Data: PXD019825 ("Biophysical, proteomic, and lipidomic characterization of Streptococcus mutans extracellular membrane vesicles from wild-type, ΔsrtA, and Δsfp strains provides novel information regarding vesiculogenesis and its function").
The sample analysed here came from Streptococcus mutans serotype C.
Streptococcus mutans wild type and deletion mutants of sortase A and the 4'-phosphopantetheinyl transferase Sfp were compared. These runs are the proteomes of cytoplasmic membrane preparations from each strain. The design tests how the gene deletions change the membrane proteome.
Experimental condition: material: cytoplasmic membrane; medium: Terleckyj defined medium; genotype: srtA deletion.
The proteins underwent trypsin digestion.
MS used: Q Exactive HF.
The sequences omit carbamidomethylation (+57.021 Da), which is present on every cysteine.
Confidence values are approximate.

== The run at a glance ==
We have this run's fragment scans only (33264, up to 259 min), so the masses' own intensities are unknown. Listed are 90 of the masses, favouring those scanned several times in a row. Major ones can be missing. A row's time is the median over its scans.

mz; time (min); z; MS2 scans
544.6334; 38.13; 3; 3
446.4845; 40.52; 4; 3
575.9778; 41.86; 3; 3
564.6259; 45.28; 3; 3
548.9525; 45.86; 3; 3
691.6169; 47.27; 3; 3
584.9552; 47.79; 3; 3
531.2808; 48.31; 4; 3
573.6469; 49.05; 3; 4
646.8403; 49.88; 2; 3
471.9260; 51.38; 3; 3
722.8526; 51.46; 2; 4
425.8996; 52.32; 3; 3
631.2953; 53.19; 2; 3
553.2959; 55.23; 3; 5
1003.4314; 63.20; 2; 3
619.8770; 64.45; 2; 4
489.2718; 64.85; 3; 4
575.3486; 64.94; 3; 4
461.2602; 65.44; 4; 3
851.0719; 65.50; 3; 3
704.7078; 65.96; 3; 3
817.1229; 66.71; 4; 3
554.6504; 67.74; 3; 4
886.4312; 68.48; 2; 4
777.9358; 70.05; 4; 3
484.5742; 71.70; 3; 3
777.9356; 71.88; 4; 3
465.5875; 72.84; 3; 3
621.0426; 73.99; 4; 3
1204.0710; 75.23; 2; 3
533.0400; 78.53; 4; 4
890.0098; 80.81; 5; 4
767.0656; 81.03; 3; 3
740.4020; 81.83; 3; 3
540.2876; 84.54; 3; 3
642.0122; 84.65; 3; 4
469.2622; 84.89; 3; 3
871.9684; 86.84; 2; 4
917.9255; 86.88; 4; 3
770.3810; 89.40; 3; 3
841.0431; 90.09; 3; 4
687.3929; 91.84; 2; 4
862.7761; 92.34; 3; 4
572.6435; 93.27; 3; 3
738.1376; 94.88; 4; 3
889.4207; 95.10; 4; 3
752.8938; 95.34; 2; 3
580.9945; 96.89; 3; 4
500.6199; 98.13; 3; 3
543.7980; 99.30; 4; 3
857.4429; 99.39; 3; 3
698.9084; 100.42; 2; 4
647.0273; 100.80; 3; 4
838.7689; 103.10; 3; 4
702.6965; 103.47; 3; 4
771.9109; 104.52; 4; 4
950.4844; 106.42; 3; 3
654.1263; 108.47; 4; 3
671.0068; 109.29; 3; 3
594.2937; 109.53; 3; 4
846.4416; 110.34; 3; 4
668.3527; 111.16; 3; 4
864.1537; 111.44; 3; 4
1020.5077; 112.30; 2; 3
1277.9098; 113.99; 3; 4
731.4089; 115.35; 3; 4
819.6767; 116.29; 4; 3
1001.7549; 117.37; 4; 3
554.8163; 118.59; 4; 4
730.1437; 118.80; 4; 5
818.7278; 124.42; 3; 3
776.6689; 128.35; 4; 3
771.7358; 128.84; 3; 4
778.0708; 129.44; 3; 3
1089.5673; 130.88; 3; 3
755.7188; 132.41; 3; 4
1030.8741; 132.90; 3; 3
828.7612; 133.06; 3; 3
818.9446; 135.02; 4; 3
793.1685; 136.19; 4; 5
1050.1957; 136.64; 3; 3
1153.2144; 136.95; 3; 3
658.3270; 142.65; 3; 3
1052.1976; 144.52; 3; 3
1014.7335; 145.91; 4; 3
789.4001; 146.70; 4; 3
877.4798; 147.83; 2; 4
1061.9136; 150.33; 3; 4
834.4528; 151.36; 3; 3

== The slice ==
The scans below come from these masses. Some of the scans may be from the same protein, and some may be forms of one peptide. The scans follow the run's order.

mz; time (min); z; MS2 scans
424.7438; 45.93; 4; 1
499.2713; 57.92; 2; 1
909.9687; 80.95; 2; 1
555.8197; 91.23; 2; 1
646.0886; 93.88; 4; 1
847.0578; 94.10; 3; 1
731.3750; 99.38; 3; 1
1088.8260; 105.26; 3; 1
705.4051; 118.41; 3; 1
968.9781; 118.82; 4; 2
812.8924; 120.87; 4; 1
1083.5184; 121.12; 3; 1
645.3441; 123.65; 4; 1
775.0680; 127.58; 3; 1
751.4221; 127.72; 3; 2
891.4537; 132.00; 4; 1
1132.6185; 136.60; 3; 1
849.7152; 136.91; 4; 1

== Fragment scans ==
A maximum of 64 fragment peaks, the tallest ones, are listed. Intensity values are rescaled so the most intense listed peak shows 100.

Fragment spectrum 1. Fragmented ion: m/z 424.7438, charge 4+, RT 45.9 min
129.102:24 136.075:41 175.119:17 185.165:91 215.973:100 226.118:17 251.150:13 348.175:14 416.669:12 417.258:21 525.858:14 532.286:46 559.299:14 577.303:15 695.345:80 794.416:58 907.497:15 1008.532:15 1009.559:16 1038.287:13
Interpreted peaks: 175.119 [y1]; 417.258 [y3]; 532.286 [y4]; 695.345 [y5]; 348.175 [y5(2+)]; 794.416 [y6]; 907.497 [y7]; 1008.532 [y8]; 185.165 [a2]; 226.118 [int(PQ)]; 251.150 [int(LH)]; 136.075 [immonium Y]
Match: VLPQLHTLVYDNKR
Confidence in the match: 99%
Competing matches: none
Source protein: 7-carboxy-7-deazaguanine synthase (queE, A0AAX1K464)

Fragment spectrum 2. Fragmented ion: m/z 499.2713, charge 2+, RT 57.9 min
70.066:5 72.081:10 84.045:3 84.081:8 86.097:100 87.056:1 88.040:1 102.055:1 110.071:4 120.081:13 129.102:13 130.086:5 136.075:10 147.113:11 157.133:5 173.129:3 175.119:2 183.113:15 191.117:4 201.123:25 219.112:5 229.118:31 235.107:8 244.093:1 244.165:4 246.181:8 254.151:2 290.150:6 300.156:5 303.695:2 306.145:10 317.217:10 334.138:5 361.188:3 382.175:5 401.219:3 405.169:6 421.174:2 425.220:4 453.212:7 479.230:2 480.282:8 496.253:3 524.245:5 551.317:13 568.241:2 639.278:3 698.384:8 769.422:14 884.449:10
Interpreted peaks: 147.113 [y1]; 246.181 [y2]; 317.217 [y3]; 480.282 [y4]; 551.317 [y5]; 698.384 [y6]; 769.422 [y7]; 884.449 [y8]; 229.118 [b2]; 300.156 [b3]; 129.102 [y1-H2O]; 130.086 [y1-NH3]; 201.123 [a2]; 191.117 [int(AF-CO)]; 219.112 [int(AF)]; 235.107 [int(AY)]; 290.150 [int(AFA)]; 306.145 [int(AYA)]; 334.138 [int(DAF)]; 382.175 [int(FAY)]; 453.212 [int(AFAY)]; 72.081 [immonium V]; 84.081 [immonium K-NH3]; 86.097 [immonium L/I]; 88.040 [immonium D]; 120.081 [immonium F]; 136.075 [immonium Y]
Match: LDAFAYAVK
Confidence in the match: 99%
Competing matches: none
Source protein: Sucrose phosphorylase (gtfA, P10249)

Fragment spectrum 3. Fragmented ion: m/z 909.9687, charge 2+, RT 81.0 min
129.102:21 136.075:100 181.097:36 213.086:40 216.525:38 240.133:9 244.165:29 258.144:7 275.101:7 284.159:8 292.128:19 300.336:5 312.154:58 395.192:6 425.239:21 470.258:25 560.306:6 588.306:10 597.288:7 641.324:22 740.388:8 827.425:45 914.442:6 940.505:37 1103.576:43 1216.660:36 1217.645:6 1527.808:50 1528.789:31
Interpreted peaks: 244.165 [y2]; 470.258 [y4]; 641.324 [y6]; 740.388 [y7]; 827.425 [y8]; 940.505 [y9]; 1103.576 [y10]; 1216.660 [y11]; 1527.808 [y14]; 292.128 [b2]; 129.102 [y1-H2O]; 275.101 [b2-NH3]; 213.086 [int(PD)]; 312.154 [int(PDV)]; 425.239 [int(PDVL)]; 588.306 [int(PDVLY)]; 136.075 [immonium Y]
Match: YQPDVLYLSVGNPEPK
Confidence in the match: 99%
Competing matches: none
Source protein: 7-carboxy-7-deazaguanine synthase (queE, A0AAX1K464)

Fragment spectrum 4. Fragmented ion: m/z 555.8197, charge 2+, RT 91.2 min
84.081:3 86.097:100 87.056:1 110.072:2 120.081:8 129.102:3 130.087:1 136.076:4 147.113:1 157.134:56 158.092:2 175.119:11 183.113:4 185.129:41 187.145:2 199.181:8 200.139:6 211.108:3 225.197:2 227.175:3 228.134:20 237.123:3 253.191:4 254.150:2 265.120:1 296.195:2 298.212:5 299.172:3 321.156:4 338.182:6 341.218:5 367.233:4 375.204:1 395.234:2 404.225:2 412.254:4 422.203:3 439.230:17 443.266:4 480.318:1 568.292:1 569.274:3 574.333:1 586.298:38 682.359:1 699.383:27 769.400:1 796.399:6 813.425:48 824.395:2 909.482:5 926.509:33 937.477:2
Interpreted peaks: 175.119 [y1]; 338.182 [y2]; 439.230 [y3]; 586.298 [y4]; 699.383 [y5]; 813.425 [y6]; 926.509 [y7]; 185.129 [b2]; 298.212 [b3]; 412.254 [b4]; 158.092 [y1-NH3]; 321.156 [y2-NH3]; 422.203 [y3-NH3]; 568.292 [y4-H2O]; 569.274 [y4-NH3]; 682.359 [y5-NH3]; 796.399 [y6-NH3]; 909.482 [y7-NH3]; 157.134 [a2]; 199.181 [int(LL-CO)]; 200.139 [int(LN-CO)]; 227.175 [int(LL)]; 228.134 [int(LN)]; 237.123 [int(TY-CO)]; 265.120 [int(TY)]; 341.218 [int(LLN)]; 375.204 [int(NLF)]; 86.097 [immonium L/I]; 87.056 [immonium N]; 120.081 [immonium F]; 136.076 [immonium Y]
Match: ALLNLFTYR
Confidence in the match: 99%
Competing matches: none
Source protein: Sucrose phosphorylase (gtfA, P10249)

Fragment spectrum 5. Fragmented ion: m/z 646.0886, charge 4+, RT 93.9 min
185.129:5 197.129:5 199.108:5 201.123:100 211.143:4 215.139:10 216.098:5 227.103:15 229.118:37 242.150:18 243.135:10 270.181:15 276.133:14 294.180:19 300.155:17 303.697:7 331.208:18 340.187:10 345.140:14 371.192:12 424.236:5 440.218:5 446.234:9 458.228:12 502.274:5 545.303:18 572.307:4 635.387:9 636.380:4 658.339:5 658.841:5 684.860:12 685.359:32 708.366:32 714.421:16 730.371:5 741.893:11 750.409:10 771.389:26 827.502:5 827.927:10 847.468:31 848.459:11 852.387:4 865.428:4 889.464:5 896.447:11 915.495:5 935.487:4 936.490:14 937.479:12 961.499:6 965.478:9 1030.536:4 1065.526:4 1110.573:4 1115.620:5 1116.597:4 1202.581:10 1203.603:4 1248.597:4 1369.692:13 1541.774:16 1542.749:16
Interpreted peaks: 294.180 [y2]; 636.380 [y5]; 936.490 [y7]; 1065.526 [y8]; 1202.581 [y9]; 658.339 [y10(2+)]; 1541.774 [y12]; 771.389 [y12(2+)]; 827.927 [y13(2+)]; 229.118 [b2]; 300.155 [b3]; 371.192 [b4]; 685.359 [b8]; 201.123 [a2]; 216.098 [int(SGA)]; 242.150 [int(AAV)]; 340.187 [int(LPE)]; 345.140 [int(SGAE)]; 658.841 [y10(2+) M+1]
Match: DIAAVSGAEILPEIHEHYTIQFK
Confidence in the match: 99%
Competing matches: none
Source protein: Sucrose phosphorylase (gtfA, P10249)

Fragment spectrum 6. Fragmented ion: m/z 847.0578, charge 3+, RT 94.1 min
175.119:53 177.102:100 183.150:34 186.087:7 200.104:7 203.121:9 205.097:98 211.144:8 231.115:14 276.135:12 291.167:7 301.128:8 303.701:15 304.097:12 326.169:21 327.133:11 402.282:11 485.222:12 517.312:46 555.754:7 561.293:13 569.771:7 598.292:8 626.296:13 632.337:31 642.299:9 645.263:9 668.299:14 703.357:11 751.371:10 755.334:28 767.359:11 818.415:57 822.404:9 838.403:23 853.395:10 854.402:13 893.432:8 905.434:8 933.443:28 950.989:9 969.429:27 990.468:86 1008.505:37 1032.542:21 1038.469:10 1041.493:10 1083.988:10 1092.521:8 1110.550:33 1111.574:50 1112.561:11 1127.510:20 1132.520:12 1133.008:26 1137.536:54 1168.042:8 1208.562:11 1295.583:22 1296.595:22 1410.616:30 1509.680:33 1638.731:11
Interpreted peaks: 175.119 [y1]; 402.282 [y3]; 517.312 [y4]; 632.337 [y5]; 818.415 [y6]; 933.443 [y7]; 990.468 [y8]; 1137.536 [y9]; 1208.562 [y10]; 1295.583 [y11]; 1410.616 [y12]; 1509.680 [y13]; 1638.731 [y14]; 1083.988 [y18(2+)]; 1132.520 [y19(2+)]; 1168.042 [y20(2+)]; 205.097 [b2]; 276.135 [b3]; 177.102 [a2]; 183.150 [int(PI-CO)]; 211.144 [int(PI)]; 301.128 [int(YH)]; 326.169 [int(PID)]; 626.296 [int(PIDYH)]; 755.334 [int(PIDYHE)]; 1296.595 [y11 M+1]
Match: GFAPIDYHEVDSAFGDWDDVKR
Confidence in the match: 99%
Competing matches: none
Source protein: a variant or close relative of Sucrose phosphorylase (gtfA, P10249)

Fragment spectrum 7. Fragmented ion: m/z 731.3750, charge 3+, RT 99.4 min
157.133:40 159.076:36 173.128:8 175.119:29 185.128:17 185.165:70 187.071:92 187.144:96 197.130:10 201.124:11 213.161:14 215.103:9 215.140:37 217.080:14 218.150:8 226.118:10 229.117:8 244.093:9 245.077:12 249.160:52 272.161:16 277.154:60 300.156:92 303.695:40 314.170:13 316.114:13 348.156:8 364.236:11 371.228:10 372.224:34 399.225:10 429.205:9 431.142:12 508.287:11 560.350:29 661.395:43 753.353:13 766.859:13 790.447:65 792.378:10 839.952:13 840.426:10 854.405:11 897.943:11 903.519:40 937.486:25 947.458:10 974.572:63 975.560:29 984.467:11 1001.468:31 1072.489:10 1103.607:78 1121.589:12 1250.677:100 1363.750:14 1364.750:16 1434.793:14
Interpreted peaks: none made
Match: none found

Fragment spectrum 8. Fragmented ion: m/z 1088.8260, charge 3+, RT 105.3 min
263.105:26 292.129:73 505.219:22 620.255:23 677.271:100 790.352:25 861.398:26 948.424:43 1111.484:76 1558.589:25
Interpreted peaks: 505.219 [y4]; 620.255 [y5]; 677.271 [y6]; 790.352 [y7]; 861.398 [y8]; 948.424 [y9]; 1111.484 [y10]; 292.129 [int(YQ)]
Match: YSTAEYNNLDIYQINSTYYSALGDDDQK
Confidence in the match: 90%
Competing matches: none
Source protein: Sucrose phosphorylase (gtfA, P10249)

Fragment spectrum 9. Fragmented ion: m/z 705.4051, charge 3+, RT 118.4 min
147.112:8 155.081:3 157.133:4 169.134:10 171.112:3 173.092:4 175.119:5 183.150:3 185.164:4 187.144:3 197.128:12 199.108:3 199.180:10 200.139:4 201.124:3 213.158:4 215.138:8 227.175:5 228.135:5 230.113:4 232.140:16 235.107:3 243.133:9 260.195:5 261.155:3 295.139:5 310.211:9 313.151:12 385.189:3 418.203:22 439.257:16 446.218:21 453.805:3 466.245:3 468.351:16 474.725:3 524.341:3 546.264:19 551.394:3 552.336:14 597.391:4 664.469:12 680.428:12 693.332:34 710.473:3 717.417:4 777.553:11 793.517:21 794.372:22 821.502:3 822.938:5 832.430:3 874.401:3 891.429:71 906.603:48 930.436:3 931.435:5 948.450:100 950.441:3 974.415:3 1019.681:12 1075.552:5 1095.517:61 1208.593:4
Interpreted peaks: 175.119 [y1]; 232.140 [y2]; 418.203 [y4]; 546.264 [y5]; 693.332 [y6]; 794.372 [y7]; 891.429 [y8]; 446.218 [y8(2+)]; 948.450 [y9]; 474.725 [y9(2+)]; 1095.517 [y10]; 1208.593 [y11]; 227.175 [b2]; 468.351 [b4]; 664.469 [b6]; 777.553 [b7]; 906.603 [b8]; 453.805 [b8(2+)]; 1019.681 [b9]; 874.401 [y8-NH3]; 930.436 [y9-H2O]; 931.435 [y9-NH3]; 169.134 [b3-H2O(2+)]; 199.180 [a2]; 155.081 [int(GP)]; 171.112 [int(PT-CO)]; 185.164 [int(VL-CO)]; 197.128 [int(PV)]; 199.108 [int(PT)]; 213.158 [int(VL)]; 215.138 [int(LE-CO)]; 243.133 [int(LE)]; 310.211 [int(LPV)]; 439.257 [int(PVLE)]; 552.336 [int(PVLEI)]
Match: LLKLPVLEIFGPTFQGEGR
Confidence in the match: 99%
Competing matches: none
Source protein: 7-carboxy-7-deazaguanine synthase (queE, A0AAX1K464)

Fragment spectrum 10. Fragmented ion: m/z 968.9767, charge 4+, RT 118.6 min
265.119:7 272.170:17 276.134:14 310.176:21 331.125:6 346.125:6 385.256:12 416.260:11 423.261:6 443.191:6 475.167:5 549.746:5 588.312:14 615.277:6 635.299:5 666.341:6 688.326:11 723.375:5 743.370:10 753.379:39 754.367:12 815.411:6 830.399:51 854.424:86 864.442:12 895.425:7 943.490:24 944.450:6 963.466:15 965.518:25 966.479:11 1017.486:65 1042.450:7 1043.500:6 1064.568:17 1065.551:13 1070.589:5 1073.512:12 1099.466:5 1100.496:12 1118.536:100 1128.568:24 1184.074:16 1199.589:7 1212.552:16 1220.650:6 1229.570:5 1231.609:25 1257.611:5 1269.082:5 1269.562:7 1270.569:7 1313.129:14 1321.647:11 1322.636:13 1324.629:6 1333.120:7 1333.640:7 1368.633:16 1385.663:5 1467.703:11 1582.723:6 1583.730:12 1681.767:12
Interpreted peaks: 310.176 [y2]; 423.261 [y3]; 666.341 [y5]; 753.379 [y6]; 854.424 [y7]; 1017.486 [y8]; 1118.536 [y9]; 1231.609 [y10]; 966.479 [y16(2+)]; 276.134 [b2]; 944.450 [b8]; 1229.570 [b11]; 1385.663 [b13]; 723.375 [b20(3+)]; 1321.647 [b24(2+)]; 1128.568 [y19-H2O(2+)]; 688.326 [b6-H2O]; 1042.450 [b9-NH3]; 1099.466 [b10-NH3]; 549.746 [b10-H2O(2+)]; 1212.552 [b11-NH3]; 1269.562 [b12-NH3]; 635.299 [b12-NH3(2+)]; 1368.633 [b13-NH3]; 1467.703 [b14-NH3]; 1582.723 [b15-NH3]; 1184.074 [b22-NH3(2+)]; 1313.129 [b24-NH3(2+)]; 265.119 [int(TY)]; 331.125 [int(SNE)]; 346.125 [int(TDE)]; 475.167 [int(TDEE)]; 1270.569 [b12-NH3 M+1]; 1583.730 [b15-NH3 M+1]
Match: QFTTLDTHDGIGVVDVKDILTDEEITYTSNELYK
Confidence in the match: 90%
Competing matches: none
Source protein: Sucrose phosphorylase (gtfA, P10249)

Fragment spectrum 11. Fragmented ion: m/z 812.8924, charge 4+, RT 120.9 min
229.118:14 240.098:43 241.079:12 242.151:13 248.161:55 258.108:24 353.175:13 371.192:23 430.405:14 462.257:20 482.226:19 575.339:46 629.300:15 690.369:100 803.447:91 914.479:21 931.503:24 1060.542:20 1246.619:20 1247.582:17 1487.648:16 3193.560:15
Interpreted peaks: 248.161 [y2]; 462.257 [y4]; 575.339 [y5]; 690.369 [y6]; 803.447 [y7]; 931.503 [y8]; 1060.542 [y9]; 1246.619 [y11]; 258.108 [b2]; 371.192 [b3]; 914.479 [y8-NH3]; 240.098 [b2-H2O]; 241.079 [b2-NH3]; 353.175 [b3-H2O]; 482.226 [b4-NH3]; 629.300 [b5-NH3]; 229.118 [int(VE)]; 242.151 [int(IQ)]
Match: QEIQFADGSVEHLWNTFGEEQIDLDVTK
Confidence in the match: 90%
Competing matches: none
Source protein: Sucrose phosphorylase (gtfA, P10249)

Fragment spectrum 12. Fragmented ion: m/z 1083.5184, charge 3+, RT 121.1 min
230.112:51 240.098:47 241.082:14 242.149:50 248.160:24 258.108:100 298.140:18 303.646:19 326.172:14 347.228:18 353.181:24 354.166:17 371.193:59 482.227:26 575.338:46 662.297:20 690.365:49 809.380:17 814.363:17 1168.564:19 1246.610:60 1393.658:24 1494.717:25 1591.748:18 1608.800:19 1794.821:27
Same neutral mass as scan 11, at another charge and at about the same time. Shared peaks include that scan's b2, b3, y2, y5, y6 and y11.
Interpreted peaks: 248.160 [y2]; 347.228 [y3]; 575.338 [y5]; 690.365 [y6]; 1246.610 [y11]; 1393.658 [y12]; 1494.717 [y13]; 1608.800 [y14]; 1794.821 [y15]; 258.108 [b2]; 371.193 [b3]; 1591.748 [y14-NH3]; 240.098 [b2-H2O]; 241.082 [b2-NH3]; 353.181 [b3-H2O]; 354.166 [b3-NH3]; 482.227 [b4-NH3]; 814.363 [b7-H2O]; 662.297 [b12-H2O(2+)]; 230.112 [a2]; 242.149 [int(IQ)]
Match: QEIQFADGSVEHLWNTFGEEQIDLDVTK
Confidence in the match: 90%
Competing matches: none
Source protein: Sucrose phosphorylase (gtfA, P10249)

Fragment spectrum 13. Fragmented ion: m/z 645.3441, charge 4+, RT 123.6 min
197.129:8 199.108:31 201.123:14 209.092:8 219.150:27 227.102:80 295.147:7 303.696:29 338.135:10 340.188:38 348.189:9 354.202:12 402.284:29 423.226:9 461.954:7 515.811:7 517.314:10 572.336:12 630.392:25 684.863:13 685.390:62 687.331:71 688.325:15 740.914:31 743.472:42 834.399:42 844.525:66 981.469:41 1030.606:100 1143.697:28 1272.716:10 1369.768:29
Interpreted peaks: 402.284 [y3]; 517.314 [y4]; 630.392 [y5]; 743.472 [y6]; 844.525 [y7]; 1030.606 [y8]; 515.811 [y8(2+)]; 1143.697 [y9]; 1272.716 [y10]; 1369.768 [y11]; 685.390 [y11(2+)]; 687.331 [b6]; 834.399 [b7]; 981.469 [b8]; 740.914 [y12-H2O(2+)]; 340.188 [b3-NH3]; 199.108 [int(EP-CO)]; 209.092 [int(EP-H2O)]; 227.102 [int(EP)]
Match: KLDTNDFFVEPEIWTLLDKVR
Confidence in the match: 99%
Competing matches: none
Source protein: Sucrose phosphorylase (gtfA, P10249)

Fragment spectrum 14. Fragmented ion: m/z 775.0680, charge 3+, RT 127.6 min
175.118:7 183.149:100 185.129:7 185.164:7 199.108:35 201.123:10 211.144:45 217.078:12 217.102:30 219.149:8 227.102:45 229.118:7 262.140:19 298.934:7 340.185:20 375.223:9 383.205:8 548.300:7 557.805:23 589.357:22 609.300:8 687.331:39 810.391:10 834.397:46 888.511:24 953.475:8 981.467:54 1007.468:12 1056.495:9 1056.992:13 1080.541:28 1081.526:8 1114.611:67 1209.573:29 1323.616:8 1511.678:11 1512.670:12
Against scan 13, the neutral mass is about 255.17 Da lighter. Shared peaks include scan 13's b6, b7 and b8. Shifted by that mass, divided by the ion's charge: that scan's y5 to 375.223 (y3 here), y7 to 589.357 (y5 here), y9 to 888.511 (y7 here), y11 to 1114.611 (y9 here), y11(2+) to 557.805 (y9(2+) here).
Interpreted peaks: 262.140 [y2]; 375.223 [y3]; 589.357 [y5]; 888.511 [y7]; 1114.611 [y9]; 557.805 [y9(2+)]; 687.331 [b6]; 834.397 [b7]; 981.467 [b8]; 1080.541 [b9]; 1209.573 [b10]; 340.185 [b3-NH3]; 953.475 [a8]; 199.108 [int(EP-CO)]; 201.123 [int(LD-CO)]; 227.102 [int(EP)]; 229.118 [int(LD)]
Match: KLDTNDFFVEPEIWTLLDK
Confidence in the match: 99%
Competing matches: none
Source protein: Sucrose phosphorylase (gtfA, P10249)

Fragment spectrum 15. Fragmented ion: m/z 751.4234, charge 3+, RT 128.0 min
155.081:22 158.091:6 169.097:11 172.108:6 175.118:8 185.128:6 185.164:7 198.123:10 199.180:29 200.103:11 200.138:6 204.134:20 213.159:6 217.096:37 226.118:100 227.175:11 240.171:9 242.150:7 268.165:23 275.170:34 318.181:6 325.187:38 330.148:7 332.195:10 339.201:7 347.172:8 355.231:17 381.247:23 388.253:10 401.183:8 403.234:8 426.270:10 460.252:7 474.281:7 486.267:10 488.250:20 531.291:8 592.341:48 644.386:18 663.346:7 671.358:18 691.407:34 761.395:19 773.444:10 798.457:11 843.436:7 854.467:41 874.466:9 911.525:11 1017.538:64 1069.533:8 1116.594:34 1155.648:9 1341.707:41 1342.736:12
Interpreted peaks: 204.134 [y2]; 275.170 [y3]; 388.253 [y4]; 268.165 [y5(2+)]; 592.341 [y6]; 691.407 [y7]; 854.467 [y8]; 1017.538 [y9]; 1116.594 [y10]; 1341.707 [y12]; 671.358 [y12(2+)]; 227.175 [b2]; 355.231 [b3]; 426.270 [b4]; 644.386 [b6]; 798.457 [b8]; 911.525 [b9]; 199.180 [a2]; 155.081 [int(PG)]; 169.097 [int(AP)]; 172.108 [int(QA-CO)]; 185.128 [int(LA)]; 198.123 [int(PQ-CO)]; 200.103 [int(QA)]; 226.118 [int(PQ)]; 242.150 [int(IQ)]; 318.181 [int(GFL)]; 325.187 [int(PQV)]; 332.195 [int(FLA)]; 339.201 [int(IPQ)]; 347.172 [int(QAF)]; 460.252 [int(IQAF)]; 488.250 [int(PQVY)]
Match: LIQAFAPGIPQVYYVGFLAGK
Confidence in the match: 99%
Competing matches: none
Source protein: Sucrose phosphorylase (gtfA, P10249)

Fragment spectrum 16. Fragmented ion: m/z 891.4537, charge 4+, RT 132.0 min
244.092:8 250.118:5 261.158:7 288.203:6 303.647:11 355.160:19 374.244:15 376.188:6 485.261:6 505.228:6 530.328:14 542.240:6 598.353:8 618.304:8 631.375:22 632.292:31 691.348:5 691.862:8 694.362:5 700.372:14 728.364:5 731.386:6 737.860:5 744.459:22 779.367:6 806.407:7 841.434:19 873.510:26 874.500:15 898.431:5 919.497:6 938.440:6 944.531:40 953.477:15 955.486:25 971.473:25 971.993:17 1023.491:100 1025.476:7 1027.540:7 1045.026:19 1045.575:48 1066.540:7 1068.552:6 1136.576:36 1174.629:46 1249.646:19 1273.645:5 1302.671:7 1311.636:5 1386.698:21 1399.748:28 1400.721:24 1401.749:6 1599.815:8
Interpreted peaks: 632.292 [y6]; 779.367 [y7]; 1023.491 [y9]; 1136.576 [y10]; 1249.646 [y11]; 1386.698 [y12]; 1599.815 [y15]; 971.473 [y19(2+)]; 1045.026 [y20(2+)]; 485.261 [b4]; 598.353 [b5]; 841.434 [b7]; 955.486 [b8]; 1068.552 [b9]; 1311.636 [b11]; 737.860 [b12(2+)]; 938.440 [b8-NH3]; 244.092 [int(GDA)]
Match: NLKELNENIENYFGDAVGGVHLLPFFPSTGDR
Confidence in the match: 90%
Competing matches: none
Source protein: Sucrose phosphorylase (gtfA, P10249)
Further peaks fit a co-eluting peptide: ILFLDEPAAGMNPQETAELTELIR, 3+, precursor 891.13. Ions: 288.203 [y2]; 374.244 [b3]; 530.328 [y4]; 631.375 [y5]; 744.459 [y6]; 944.531 [y8]; 1027.540 [b10]; 1174.629 [y10]

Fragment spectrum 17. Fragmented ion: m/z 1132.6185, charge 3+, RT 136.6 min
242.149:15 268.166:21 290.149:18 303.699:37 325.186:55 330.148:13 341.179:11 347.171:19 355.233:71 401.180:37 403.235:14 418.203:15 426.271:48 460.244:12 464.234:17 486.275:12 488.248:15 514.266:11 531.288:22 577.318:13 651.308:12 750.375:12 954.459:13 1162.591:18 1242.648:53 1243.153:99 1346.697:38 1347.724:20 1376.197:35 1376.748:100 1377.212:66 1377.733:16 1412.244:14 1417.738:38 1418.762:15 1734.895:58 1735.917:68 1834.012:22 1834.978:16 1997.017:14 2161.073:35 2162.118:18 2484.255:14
Interpreted peaks: 464.234 [y4]; 577.318 [y5]; 1346.697 [y12]; 1417.738 [y13]; 1734.895 [y16]; 1834.012 [y17]; 2484.255 [y22]; 1242.648 [y22(2+)]; 355.233 [b3]; 426.271 [b4]; 242.149 [int(LAG)]; 268.166 [int(PGI)]; 290.149 [int(AFA)]; 325.186 [int(PQV)]; 347.171 [int(QAF)]; 488.248 [int(PQVY)]; 651.308 [int(PQVYY)]; 750.375 [int(PQVYYV)]; 1243.153 [y22(2+) M+1]
Match: LIQAFAPGIPQVYYVGFLAGKNDLELLESTK isolated at M+1
Confidence in the match: 85%
Competing matches: anything else, probability 15%
Source protein: Sucrose phosphorylase (gtfA, P10249)

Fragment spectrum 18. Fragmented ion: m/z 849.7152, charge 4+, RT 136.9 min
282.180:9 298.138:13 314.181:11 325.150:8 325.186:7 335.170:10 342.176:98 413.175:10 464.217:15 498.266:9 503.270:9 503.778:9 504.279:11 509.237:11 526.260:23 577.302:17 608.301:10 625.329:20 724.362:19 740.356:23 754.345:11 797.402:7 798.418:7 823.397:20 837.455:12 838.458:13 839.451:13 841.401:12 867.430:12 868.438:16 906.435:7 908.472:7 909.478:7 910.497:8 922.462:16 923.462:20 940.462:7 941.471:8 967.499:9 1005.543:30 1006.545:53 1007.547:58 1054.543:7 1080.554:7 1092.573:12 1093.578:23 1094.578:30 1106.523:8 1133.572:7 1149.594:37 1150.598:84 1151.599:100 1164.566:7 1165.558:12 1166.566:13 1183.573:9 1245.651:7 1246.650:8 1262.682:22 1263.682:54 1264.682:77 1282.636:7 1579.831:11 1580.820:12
Interpreted peaks: none made
Match: no reliable match

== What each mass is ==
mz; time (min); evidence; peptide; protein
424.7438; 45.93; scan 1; VLPQLHTLVYDNKR; queE
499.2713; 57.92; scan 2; LDAFAYAVK; gtfA
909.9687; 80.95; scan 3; YQPDVLYLSVGNPEPK; queE
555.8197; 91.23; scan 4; ALLNLFTYR; gtfA
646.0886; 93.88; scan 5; DIAAVSGAEILPEIHEHYTIQFK; gtfA
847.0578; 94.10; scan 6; GFAPIDYHEVDSAFGDWDDVKR; a variant or close relative of gtfA
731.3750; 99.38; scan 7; unassigned; -
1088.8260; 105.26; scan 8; YSTAEYNNLDIYQINSTYYSALGDDDQK; gtfA
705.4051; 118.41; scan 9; LLKLPVLEIFGPTFQGEGR; queE
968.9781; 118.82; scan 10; QFTTLDTHDGIGVVDVKDILTDEEITYTSNELYK; gtfA
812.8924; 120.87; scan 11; QEIQFADGSVEHLWNTFGEEQIDLDVTK; gtfA
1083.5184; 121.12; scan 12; QEIQFADGSVEHLWNTFGEEQIDLDVTK; gtfA
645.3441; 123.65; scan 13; KLDTNDFFVEPEIWTLLDKVR; gtfA
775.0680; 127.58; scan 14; KLDTNDFFVEPEIWTLLDK; gtfA
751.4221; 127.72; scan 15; LIQAFAPGIPQVYYVGFLAGK; gtfA
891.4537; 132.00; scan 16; NLKELNENIENYFGDAVGGVHLLPFFPSTGDR; gtfA
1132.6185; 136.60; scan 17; LIQAFAPGIPQVYYVGFLAGKNDLELLESTK isolated at M+1; gtfA
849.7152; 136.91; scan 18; unassigned; -

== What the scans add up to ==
- Scans 1, 3 and 9: 3 peptides of 7-carboxy-7-deazaguanine synthase (queE, A0AAX1K464). These scans cover residues 6-24, 177-192 and 223-236 of its 238 residues.
- Scans 2, 4, 5, 6, 8, 10, 11, 12, 13, 14, 15, 16 and 17: 12 peptides of Sucrose phosphorylase (gtfA, P10249) or of its close relatives.